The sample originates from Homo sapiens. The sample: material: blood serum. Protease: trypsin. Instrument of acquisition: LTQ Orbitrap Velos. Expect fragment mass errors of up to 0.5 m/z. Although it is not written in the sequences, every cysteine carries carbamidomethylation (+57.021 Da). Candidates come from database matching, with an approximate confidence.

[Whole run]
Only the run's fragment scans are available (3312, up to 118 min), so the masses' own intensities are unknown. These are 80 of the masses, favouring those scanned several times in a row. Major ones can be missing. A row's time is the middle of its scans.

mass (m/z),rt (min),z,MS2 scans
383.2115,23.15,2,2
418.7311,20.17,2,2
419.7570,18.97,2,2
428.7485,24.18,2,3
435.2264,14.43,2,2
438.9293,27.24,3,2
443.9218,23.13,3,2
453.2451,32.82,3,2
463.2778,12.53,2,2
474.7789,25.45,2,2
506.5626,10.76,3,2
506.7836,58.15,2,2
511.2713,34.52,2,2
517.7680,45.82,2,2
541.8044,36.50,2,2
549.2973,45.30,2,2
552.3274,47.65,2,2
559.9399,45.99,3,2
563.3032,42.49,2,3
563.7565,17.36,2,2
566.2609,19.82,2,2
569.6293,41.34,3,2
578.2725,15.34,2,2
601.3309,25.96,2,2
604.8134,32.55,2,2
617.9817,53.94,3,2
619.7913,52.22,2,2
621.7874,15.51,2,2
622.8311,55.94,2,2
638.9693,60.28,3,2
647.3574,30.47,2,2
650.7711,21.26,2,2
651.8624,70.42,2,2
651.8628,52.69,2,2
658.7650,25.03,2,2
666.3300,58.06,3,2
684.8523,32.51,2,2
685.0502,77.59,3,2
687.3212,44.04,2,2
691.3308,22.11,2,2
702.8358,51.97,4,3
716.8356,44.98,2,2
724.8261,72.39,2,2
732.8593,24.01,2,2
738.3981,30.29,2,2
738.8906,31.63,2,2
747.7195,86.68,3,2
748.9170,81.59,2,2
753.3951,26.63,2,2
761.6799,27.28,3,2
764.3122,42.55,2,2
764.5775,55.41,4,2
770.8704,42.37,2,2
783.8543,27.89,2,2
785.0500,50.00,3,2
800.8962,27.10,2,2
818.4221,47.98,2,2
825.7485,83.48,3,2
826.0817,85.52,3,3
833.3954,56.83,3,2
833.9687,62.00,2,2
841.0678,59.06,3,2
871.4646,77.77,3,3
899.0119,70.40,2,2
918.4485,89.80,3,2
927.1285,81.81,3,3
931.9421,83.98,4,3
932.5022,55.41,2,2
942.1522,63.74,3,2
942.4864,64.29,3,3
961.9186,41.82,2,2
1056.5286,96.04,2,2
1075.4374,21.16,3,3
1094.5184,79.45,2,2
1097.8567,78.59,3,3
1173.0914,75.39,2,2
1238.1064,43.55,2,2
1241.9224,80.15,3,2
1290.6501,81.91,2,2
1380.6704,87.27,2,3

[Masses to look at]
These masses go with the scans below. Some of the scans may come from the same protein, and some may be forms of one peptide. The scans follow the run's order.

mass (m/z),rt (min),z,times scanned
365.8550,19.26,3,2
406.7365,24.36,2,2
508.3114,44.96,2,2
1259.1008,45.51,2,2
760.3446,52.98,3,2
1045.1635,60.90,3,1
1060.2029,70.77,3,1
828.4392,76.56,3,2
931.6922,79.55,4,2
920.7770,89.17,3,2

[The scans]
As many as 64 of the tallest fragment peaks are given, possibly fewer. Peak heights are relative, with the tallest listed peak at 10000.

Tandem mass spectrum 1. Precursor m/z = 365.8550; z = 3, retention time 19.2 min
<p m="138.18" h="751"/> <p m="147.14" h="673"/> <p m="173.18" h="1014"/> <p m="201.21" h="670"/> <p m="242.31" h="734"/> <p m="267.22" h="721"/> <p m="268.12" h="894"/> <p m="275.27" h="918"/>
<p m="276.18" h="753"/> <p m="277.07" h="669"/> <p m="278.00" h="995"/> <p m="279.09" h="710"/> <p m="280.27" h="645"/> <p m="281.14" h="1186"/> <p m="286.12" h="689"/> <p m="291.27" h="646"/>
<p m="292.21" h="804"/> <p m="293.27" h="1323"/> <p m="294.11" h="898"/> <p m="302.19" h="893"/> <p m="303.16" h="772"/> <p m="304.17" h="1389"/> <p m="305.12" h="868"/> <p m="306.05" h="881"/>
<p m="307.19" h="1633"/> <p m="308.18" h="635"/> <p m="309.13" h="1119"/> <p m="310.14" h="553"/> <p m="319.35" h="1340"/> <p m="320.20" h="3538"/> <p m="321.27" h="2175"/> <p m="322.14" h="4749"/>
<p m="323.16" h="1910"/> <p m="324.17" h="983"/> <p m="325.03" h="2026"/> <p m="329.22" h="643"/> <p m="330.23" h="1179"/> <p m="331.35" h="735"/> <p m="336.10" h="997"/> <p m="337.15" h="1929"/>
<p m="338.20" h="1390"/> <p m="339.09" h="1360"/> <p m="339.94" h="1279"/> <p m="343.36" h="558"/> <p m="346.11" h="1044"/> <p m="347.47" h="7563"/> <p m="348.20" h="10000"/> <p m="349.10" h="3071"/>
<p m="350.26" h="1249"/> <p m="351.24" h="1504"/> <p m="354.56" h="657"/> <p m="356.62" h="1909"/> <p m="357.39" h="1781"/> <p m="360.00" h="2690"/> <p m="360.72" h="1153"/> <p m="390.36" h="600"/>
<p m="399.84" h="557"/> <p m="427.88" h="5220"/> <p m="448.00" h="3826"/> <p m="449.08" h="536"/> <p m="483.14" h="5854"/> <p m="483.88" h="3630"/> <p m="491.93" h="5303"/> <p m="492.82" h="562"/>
Proposed peptide: KLYHSEAFT
Match confidence: 0.65
Not ruled out: IQDWYDKK - 0.15
More than one sequence is compatible with the scan.
Source protein: Alpha-1-antitrypsin (SERPINA1, P01009), if the peptide is right
Assignments, assuming the first:
427.88  y7++
360.00  p-H2O+++
346.11  y6++
242.31  b2+
267.22  y2+

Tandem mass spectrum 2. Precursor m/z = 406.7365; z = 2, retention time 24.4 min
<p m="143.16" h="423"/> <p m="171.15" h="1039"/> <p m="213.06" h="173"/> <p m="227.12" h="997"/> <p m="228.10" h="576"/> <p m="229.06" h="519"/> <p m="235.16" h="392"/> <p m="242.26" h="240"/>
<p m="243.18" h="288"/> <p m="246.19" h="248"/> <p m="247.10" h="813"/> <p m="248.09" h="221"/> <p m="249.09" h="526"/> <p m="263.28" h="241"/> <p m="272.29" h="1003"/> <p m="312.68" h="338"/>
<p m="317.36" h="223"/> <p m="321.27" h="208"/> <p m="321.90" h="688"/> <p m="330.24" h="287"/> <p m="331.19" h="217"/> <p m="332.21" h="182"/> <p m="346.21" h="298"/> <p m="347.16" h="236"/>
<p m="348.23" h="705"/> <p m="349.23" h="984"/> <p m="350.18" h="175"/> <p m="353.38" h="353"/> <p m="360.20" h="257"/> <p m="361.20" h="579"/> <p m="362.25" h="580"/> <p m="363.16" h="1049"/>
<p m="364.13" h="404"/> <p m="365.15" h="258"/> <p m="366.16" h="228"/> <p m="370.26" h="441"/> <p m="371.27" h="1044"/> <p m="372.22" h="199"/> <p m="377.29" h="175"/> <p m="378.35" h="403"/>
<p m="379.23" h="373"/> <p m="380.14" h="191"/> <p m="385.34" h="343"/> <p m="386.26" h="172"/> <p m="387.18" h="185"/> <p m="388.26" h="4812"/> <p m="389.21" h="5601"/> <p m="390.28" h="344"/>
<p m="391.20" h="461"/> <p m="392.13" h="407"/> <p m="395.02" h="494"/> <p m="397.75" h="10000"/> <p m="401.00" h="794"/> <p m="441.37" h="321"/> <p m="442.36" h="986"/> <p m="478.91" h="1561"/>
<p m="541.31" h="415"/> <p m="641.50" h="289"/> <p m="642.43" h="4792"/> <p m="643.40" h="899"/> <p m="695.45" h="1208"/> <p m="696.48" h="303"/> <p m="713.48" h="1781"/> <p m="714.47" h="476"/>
Proposed peptide: GALEGLPR
Match confidence: 0.35
Assignments:
397.75  p-H2O++
371.27  b4+
272.29  y2+
442.36  y4+
541.31  b6+
385.34  y3+
242.26  b3+
372.22  b4+ isotope

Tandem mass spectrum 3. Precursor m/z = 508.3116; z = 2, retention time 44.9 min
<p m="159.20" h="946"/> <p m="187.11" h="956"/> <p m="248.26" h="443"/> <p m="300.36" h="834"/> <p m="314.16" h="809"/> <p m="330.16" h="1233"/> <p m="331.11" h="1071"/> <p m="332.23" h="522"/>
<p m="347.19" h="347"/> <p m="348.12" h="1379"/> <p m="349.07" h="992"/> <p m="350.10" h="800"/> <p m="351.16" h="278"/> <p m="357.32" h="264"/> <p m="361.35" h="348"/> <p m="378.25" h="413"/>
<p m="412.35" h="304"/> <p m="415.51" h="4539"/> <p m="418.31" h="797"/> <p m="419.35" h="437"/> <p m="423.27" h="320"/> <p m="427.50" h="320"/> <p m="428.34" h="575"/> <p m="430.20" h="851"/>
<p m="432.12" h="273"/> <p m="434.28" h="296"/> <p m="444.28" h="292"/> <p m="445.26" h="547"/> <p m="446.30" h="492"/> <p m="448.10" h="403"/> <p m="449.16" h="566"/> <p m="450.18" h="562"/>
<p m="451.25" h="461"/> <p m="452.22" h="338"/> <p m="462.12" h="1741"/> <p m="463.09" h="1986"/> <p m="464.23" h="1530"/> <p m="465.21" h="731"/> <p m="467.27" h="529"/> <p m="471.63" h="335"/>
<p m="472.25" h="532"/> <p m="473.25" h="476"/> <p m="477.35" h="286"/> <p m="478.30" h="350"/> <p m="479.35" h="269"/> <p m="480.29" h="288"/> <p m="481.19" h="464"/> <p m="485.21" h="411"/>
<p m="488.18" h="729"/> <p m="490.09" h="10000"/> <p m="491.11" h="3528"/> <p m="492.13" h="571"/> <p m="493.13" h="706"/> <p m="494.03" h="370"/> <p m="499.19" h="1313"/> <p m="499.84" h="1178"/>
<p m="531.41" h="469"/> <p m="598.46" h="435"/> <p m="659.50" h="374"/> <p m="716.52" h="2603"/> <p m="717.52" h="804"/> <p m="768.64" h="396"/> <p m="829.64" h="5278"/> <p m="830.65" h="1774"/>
Proposed peptide: SVLGQLGITK
Match confidence: 0.99
Source protein: Alpha-1-antitrypsin (SERPINA1, P01009)
Assignments:
829.64  y8+
415.51  y8++
716.52  y7+
830.65  y8+ isotope
499.19  p-H2O++
330.16  y6++
187.11  b2+
159.20  a2+
300.36  b3+
717.52  y7+ isotope
418.31  y4+
467.27  b5-H2O+
531.41  y5+
248.26  y2+
598.46  b6+
485.21  b5+
768.64  b8+
659.50  y6+
361.35  y3+
357.32  b4+

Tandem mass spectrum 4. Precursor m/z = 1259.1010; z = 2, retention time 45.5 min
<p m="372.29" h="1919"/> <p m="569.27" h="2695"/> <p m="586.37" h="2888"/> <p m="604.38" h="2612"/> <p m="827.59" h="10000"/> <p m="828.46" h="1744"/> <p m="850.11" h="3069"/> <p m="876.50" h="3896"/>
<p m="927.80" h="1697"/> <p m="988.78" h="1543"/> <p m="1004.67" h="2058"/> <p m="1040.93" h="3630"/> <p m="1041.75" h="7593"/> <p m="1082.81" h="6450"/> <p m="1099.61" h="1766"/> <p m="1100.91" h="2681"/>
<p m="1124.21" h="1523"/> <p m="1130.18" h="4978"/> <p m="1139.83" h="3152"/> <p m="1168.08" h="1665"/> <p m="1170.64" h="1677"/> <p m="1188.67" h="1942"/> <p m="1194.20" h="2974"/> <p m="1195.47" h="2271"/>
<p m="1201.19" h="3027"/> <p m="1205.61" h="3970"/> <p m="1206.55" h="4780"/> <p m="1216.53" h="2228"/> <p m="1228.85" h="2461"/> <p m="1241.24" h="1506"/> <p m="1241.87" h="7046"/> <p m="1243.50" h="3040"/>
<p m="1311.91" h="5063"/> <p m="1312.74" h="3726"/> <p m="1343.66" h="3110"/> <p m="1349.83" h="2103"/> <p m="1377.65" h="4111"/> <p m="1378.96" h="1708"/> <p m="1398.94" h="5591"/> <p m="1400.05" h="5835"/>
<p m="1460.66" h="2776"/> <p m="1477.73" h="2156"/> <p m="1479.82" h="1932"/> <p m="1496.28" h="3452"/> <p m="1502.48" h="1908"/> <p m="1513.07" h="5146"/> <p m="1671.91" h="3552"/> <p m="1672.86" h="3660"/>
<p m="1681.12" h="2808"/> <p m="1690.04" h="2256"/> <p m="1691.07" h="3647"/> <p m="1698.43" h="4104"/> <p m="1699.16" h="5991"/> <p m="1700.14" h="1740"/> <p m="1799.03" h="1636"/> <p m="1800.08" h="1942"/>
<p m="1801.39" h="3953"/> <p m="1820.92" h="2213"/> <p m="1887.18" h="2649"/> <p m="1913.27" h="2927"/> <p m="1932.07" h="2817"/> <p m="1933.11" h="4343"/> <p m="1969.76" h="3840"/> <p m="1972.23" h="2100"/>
Proposed peptide: EEMSQLTGQNSGDVNVEIN(+0.98)VAPGK
Match confidence: 0.60
Not ruled out: EEMSQLTGQNSGDVNVEINVAPGK selected as M+1 - 0.15; EEMSQLTGQ(+0.98)NSGDVNVEINVAPGK - 0.10; EEMSQLTGQN(+0.98)SGDVNVEINVAPGK - 0.05
Source protein: Keratin, type I cytoskeletal 9 (KRT9, P35527) (or a close relative)
Assignments, assuming the first:
1041.75  y10+
1699.16  y17+
1400.05  y14+
1130.18  y22++
1377.65  b13+
1205.61  b11+
876.50  b8+
1312.74  y13+
1672.86  b16-H2O+ isotope
1671.91  b16-H2O+
850.11  y17++
1913.27  y19+
586.37  y6+
1932.07  b18+
569.27  y6-NH3+
1690.04  b16+
1004.67  b9+
1188.67  b11-NH3+
372.29  y4+ or b3-H2O+
1700.14  y17+ isotope
927.80  y9+

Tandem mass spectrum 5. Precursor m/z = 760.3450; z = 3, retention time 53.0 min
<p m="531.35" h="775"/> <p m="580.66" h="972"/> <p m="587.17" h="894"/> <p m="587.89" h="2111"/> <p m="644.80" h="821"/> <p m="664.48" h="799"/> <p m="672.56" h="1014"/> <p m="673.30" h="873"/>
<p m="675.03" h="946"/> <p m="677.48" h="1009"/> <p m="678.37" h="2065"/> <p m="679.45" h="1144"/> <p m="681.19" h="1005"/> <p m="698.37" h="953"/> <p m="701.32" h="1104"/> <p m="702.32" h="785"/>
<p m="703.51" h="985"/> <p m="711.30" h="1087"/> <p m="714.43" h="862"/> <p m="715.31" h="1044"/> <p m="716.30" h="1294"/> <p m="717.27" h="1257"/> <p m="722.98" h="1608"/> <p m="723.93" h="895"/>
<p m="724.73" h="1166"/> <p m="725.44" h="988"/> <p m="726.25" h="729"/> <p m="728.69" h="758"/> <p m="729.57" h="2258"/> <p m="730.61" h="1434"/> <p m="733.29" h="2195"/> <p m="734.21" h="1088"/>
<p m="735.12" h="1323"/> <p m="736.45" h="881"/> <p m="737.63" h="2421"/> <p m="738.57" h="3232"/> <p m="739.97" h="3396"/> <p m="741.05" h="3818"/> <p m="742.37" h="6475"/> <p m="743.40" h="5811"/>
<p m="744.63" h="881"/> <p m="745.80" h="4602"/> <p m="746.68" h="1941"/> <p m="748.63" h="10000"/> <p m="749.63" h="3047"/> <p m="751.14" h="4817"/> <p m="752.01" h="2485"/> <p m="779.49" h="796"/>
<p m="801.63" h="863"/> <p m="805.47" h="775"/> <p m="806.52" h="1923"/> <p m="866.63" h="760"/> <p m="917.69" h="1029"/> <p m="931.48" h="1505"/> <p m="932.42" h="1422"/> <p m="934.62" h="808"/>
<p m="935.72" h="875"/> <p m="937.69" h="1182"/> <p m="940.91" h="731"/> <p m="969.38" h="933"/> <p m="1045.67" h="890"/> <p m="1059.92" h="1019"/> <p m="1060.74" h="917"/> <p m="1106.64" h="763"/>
Proposed peptide: DM(+15.99)HQGSELSRMGVSEASTGQR
Match confidence: 0.85
Source protein: Oxysterol-binding protein-related protein 7 (OSBPL7, Q9BZF2)
Assignments:
748.63  y7+
739.97  y14++
749.63  y7+ isotope
722.98  b13++
673.30  b12++ or y19+++
644.80  b11++
934.62  y9+
664.48  b12-H2O++
531.35  y5-NH3+
866.63  b16++
940.91  y18++

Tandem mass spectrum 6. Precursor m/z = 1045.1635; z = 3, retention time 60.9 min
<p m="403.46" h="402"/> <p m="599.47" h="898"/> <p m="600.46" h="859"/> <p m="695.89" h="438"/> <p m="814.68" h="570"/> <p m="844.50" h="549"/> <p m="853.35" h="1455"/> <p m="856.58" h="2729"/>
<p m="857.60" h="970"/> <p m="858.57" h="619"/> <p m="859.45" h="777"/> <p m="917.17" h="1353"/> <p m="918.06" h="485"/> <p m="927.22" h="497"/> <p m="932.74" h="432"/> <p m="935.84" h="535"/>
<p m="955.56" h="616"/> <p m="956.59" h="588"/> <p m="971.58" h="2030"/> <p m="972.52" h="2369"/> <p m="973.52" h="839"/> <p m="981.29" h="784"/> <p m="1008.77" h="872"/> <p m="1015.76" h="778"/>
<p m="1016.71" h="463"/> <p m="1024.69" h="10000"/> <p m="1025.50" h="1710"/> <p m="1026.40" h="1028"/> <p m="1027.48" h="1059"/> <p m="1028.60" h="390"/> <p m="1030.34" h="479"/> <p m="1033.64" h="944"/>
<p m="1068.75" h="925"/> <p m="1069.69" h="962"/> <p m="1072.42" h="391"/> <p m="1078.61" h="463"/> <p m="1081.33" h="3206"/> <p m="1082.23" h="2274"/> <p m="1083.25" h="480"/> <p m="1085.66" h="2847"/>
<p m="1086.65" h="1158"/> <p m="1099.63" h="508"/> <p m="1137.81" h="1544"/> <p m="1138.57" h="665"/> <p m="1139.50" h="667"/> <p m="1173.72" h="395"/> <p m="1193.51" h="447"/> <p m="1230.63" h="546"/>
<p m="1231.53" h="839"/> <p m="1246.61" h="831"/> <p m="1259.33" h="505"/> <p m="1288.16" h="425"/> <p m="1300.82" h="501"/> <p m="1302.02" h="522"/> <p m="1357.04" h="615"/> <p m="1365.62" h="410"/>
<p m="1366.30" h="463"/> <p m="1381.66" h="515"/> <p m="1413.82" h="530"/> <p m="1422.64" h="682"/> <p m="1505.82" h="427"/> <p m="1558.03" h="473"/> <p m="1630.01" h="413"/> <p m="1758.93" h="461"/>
Proposed peptide: LQETSNWLLSQQQ(+0.98)ADGSFQDPCPVLDR
Match confidence: 0.15
Not ruled out: LQETSNWLLSQQQADGSFQDPCPVLDR selected as M+1 - 0.10; LQETSNWLLSQQ(+0.98)QADGSFQDPCPVLDR - 0.05; LQETSNWLLSQ(+0.98)QQADGSFQDPCPVLDR - 0.05
Source protein: Complement C4-A (C4A, P0C0L4), if the peptide is right
Assignments, assuming the first:
1024.69  y18++
1081.33  y19++
1085.66  b9+
856.58  y7+
972.52  b8+ or y17-H2O++
971.58  y8+
853.35  y15++
1086.65  b9+ isotope
857.60  y7+ isotope
599.47  y5+
1231.53  y21++
1246.61  y10+
859.45  b7+
955.56  b8-NH3+
844.50  y15-H2O++
1413.82  b25-H2O++
1099.63  y9+
1259.33  b22-H2O++
1300.82  b11+
1366.30  b24++
695.89  y12++
1505.82  y13+
1288.16  y22++
403.46  y3+

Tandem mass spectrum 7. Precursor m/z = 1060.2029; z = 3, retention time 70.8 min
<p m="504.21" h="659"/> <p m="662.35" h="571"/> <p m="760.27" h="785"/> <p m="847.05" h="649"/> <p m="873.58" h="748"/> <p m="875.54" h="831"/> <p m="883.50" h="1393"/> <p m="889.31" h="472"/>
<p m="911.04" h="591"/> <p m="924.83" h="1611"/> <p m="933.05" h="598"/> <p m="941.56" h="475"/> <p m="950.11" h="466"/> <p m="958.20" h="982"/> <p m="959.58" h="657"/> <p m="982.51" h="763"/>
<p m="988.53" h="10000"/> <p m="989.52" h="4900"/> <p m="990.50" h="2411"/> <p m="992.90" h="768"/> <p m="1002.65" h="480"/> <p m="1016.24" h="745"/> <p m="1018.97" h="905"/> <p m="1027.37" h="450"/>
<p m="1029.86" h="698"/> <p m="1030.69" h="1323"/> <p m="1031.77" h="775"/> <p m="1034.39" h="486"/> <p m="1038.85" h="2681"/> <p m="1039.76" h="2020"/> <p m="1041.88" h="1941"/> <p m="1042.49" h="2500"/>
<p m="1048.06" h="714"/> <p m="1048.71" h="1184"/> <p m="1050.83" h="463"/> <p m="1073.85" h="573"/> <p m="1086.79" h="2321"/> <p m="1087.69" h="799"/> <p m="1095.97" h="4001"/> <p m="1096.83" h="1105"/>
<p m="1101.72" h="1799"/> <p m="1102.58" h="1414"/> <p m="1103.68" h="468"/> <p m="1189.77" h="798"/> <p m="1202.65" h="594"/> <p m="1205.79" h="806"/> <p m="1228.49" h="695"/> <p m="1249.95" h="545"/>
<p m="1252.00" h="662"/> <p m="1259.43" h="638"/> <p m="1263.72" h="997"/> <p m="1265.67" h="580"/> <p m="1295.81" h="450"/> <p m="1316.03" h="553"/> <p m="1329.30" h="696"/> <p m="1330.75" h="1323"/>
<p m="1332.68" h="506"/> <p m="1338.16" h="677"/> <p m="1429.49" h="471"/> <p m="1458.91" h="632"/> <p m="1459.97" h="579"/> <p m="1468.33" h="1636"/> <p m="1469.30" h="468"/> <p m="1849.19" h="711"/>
Proposed peptide: IPEDYCPLDVQIPSDLEGSAYIKVSIQ(+0.98)K
Match confidence: 0.55
Source protein: Mediator of RNA polymerase II transcription subunit 17 (MED17, Q9NVC6), if the peptide is right
Assignments:
988.53  b8+
989.52  b8+ isotope
1095.97  y20++
1038.85  y19++
924.83  y17++
1330.75  b11+
875.54  b7+
1849.19  y17+
1029.86  y19-H2O++
1202.65  b10+
1050.83  y9+

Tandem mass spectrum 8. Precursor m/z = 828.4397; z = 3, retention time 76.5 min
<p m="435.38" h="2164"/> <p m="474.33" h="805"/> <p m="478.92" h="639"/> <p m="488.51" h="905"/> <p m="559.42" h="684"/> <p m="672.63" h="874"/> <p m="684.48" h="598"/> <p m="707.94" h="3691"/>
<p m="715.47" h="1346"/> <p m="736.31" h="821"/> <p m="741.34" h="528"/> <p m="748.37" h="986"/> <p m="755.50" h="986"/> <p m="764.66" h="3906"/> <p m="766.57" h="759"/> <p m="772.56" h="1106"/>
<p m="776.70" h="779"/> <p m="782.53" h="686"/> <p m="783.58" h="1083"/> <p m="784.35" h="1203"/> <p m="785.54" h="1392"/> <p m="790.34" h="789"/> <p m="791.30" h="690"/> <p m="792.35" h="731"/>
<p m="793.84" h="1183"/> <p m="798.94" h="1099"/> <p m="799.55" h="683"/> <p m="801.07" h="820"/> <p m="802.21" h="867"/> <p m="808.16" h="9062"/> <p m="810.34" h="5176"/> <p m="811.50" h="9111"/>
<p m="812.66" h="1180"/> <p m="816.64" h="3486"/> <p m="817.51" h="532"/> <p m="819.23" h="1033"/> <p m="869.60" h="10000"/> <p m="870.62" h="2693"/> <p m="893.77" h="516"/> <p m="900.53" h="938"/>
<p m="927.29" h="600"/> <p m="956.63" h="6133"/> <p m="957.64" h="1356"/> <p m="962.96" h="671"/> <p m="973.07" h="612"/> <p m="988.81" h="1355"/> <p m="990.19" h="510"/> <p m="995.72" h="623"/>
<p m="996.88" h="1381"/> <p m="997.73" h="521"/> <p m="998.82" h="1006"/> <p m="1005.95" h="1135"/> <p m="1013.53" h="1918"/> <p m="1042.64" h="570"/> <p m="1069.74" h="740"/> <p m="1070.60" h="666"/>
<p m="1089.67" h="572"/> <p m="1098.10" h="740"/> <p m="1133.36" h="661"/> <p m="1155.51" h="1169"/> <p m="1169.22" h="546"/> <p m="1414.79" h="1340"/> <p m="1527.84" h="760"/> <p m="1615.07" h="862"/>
Proposed peptide: VTASDPLDTLGSEGALSPGGVASLLR
Match confidence: 0.99
Source protein: Complement C4-A (C4A, P0C0L4) (or a close relative)
Assignments:
869.60  y9+
808.16  b17++
956.63  y10+
764.66  b16++
870.62  y9+ isotope
435.38  y9++
1013.53  b10+
957.64  y10+ isotope
715.47  y7+
1414.79  b15+
1155.51  b25++
1005.95  y21++
772.56  y8+
798.94  b17-H2O++
783.58  y17-H2O++
998.82  b22++
755.50  y8-NH3+ or b16-H2O++
900.53  b9+ or y19++
488.51  y4+
672.63  b14++
736.31  y16++
474.33  b5+
1527.84  b16+
1069.74  y11+
559.42  y5+
962.96  b21++
1070.60  b11+
478.92  y10++
684.48  b7+
1089.67  b24-H2O++

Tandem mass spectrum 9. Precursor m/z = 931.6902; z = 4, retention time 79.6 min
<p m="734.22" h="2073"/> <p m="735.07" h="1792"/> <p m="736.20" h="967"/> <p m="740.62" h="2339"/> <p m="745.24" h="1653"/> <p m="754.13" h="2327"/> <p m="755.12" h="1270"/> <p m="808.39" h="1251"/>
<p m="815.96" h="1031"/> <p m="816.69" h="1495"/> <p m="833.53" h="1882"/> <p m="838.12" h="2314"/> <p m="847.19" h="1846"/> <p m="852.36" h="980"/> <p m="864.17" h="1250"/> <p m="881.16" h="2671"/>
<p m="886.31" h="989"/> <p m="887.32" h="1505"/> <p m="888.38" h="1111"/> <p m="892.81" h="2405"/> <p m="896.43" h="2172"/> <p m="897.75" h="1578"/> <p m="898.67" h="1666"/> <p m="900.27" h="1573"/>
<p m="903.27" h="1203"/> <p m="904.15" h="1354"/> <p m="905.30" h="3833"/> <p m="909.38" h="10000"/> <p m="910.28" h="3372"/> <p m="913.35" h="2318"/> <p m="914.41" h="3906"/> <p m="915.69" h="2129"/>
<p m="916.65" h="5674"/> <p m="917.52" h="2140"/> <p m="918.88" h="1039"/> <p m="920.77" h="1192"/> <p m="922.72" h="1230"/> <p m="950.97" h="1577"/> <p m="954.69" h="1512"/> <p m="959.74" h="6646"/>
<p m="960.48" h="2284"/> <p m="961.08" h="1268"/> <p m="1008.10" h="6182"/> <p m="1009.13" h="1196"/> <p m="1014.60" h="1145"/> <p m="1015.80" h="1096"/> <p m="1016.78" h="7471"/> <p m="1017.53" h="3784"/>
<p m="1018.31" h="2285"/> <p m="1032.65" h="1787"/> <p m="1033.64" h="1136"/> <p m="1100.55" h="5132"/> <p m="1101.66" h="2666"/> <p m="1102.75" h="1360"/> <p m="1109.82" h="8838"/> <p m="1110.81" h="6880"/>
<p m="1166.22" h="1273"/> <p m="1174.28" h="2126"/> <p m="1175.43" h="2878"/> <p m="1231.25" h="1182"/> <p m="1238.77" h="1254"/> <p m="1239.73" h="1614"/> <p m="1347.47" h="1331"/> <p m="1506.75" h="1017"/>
Proposed peptide: YFAHSILTVSEEEWNTGQ(+0.98)TYTCVVAHEALPNR
Match confidence: 0.45
Not ruled out: YFAHSILTVSEEEWNTGQTYTCVVAHEALPN(+0.98)R - 0.30
The site of the modification is ambiguous.
Source protein: Immunoglobulin mu heavy chain (P0DOX6), if the peptide is right
Assignments, assuming the first:
909.38  y16++
1109.82  y19++
1016.78  y18++
959.74  y17++
754.13  b13++
1174.28  y20++
847.19  b14++
1032.65  b9+
954.69  b16++
904.15  b15++
1238.77  y21++
1014.60  b9-H2O+
1033.64  b9+ isotope
1506.75  b13+

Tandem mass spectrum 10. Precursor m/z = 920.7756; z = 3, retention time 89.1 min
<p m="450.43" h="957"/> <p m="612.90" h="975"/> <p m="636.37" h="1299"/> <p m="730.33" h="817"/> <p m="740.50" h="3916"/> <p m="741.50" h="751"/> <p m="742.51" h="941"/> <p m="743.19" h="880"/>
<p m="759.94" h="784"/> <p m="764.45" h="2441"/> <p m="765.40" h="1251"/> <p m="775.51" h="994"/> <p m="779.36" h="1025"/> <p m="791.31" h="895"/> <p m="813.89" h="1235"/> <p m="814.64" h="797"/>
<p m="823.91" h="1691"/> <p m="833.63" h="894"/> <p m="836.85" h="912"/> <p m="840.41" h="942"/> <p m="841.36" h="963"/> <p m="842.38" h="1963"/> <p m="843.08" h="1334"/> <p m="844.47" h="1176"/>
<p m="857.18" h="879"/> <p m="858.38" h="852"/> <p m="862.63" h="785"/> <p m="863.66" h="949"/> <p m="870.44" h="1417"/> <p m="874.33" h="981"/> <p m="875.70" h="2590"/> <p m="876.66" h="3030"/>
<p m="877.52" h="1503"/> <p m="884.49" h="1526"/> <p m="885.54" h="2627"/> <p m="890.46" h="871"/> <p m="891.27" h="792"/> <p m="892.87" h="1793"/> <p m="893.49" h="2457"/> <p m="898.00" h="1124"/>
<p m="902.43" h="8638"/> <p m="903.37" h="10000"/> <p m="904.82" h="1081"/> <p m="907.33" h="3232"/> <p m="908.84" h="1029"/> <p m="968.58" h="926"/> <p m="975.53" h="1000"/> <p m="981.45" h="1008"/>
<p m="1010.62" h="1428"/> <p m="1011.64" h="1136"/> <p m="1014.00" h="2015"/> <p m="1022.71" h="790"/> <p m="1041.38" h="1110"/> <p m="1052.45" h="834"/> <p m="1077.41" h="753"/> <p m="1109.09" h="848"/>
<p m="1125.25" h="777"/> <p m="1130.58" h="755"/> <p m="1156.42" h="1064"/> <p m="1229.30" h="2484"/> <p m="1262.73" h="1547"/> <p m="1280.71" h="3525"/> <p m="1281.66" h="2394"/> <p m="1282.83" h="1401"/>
Proposed peptide: ESATITCLVTGFSPADVFVQWM(+15.99)QR selected as M+1
Match confidence: 0.75
Source protein: Immunoglobulin heavy constant mu (IGHM, P01871) (or a close relative), if the peptide is right
Assignments:
740.50  y12++
1280.71  b12+
876.66  b8+
875.70  b17++
1229.30  b22++
764.45  y5+
1281.66  b12+ isotope
1262.73  b12-H2O+
877.52  b8+ isotope
1010.62  y7+
636.37  y4+
765.40  y5+ isotope
813.89  y13++
1011.64  y7+ isotope
975.53  b9+
612.90  y9++
450.43  y3+

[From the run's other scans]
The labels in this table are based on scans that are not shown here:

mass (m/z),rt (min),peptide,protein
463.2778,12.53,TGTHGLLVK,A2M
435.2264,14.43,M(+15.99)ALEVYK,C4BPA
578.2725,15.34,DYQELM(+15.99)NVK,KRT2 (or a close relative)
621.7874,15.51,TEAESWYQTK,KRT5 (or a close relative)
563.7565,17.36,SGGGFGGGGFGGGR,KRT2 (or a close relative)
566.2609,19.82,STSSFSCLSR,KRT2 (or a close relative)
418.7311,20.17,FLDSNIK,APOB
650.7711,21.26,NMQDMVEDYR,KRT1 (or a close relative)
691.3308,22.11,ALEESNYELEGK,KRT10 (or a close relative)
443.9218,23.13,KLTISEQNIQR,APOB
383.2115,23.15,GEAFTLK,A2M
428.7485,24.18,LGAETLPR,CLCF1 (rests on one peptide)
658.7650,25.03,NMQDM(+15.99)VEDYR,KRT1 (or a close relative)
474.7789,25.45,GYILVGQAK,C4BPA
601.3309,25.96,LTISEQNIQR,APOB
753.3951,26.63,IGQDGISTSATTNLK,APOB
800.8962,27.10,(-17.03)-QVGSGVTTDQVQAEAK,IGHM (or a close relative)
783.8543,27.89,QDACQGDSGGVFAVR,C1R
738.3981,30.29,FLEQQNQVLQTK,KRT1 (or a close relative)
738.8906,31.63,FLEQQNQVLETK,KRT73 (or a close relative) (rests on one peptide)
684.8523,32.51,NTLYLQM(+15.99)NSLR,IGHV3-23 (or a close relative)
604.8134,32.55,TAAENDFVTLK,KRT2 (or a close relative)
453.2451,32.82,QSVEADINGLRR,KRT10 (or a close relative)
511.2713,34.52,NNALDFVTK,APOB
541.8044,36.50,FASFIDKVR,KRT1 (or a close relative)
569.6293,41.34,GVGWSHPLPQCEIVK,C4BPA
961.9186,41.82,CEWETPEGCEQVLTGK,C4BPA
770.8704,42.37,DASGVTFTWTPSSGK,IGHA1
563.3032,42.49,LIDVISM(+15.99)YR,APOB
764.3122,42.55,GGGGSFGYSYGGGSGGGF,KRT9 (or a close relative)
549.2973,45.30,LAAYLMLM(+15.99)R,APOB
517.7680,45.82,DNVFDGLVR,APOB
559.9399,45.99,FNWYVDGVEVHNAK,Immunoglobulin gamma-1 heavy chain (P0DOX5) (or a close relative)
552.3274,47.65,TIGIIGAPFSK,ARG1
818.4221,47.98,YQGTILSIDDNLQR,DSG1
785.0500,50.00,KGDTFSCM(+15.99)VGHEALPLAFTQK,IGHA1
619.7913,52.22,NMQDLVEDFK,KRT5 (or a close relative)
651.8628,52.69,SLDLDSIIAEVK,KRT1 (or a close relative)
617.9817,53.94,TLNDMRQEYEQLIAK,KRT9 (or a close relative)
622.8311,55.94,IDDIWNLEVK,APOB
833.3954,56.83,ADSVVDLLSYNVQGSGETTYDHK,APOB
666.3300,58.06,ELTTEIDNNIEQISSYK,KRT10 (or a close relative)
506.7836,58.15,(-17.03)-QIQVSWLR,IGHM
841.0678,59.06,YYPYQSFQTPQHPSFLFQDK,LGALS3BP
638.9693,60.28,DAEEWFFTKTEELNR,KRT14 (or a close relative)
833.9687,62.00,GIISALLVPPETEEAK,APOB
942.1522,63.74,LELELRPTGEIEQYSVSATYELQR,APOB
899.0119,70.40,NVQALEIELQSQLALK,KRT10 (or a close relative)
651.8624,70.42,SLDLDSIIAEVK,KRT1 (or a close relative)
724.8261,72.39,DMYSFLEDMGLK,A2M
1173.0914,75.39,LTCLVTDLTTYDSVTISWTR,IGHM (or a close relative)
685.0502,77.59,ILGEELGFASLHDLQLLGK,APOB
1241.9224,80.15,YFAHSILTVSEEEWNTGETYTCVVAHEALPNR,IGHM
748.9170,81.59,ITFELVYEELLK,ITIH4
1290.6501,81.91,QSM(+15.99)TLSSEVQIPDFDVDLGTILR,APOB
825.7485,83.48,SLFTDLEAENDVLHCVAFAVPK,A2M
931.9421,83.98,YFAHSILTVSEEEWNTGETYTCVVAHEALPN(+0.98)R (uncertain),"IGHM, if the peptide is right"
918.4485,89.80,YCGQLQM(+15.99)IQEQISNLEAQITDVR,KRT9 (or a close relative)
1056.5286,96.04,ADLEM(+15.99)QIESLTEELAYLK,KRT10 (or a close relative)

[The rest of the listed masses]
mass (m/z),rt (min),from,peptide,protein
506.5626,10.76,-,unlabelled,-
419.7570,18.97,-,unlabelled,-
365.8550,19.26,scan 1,KLYHSEAFT (uncertain),"SERPINA1, if the peptide is right"
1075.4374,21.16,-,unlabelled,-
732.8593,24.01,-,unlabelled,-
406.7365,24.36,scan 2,GALEGLPR (only a guess),-
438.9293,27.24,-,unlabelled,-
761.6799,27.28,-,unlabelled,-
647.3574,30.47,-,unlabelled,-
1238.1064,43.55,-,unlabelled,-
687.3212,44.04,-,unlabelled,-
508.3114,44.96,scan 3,SVLGQLGITK,SERPINA1
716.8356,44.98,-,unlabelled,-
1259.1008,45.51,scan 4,EEMSQLTGQNSGDVNVEIN(+0.98)VAPGK (modification uncertain),KRT9 (or a close relative)
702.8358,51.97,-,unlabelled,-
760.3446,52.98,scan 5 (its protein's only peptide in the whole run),DM(+15.99)HQGSELSRMGVSEASTGQR,OSBPL7 (rests on one peptide)
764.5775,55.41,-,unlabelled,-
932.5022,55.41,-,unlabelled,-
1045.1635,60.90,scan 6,LQETSNWLLSQQQ(+0.98)ADGSFQDPCPVLDR (only a guess),"C4A, if the peptide is right"
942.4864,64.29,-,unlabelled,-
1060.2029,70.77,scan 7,IPEDYCPLDVQIPSDLEGSAYIKVSIQ(+0.98)K (uncertain),"MED17, if the peptide is right"
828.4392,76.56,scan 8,VTASDPLDTLGSEGALSPGGVASLLR,C4A (or a close relative)
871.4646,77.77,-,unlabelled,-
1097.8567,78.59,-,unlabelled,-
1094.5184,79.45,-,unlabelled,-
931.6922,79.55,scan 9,YFAHSILTVSEEEWNTGQ(+0.98)TYTCVVAHEALPNR (only a guess),"Immunoglobulin mu heavy chain (P0DOX6), if the peptide is right"
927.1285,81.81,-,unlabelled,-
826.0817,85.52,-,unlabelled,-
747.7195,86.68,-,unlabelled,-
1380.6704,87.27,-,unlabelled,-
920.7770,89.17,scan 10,ESATITCLVTGFSPADVFVQWM(+15.99)QR selected as M+1 (uncertain),"IGHM (or a close relative), if the peptide is right"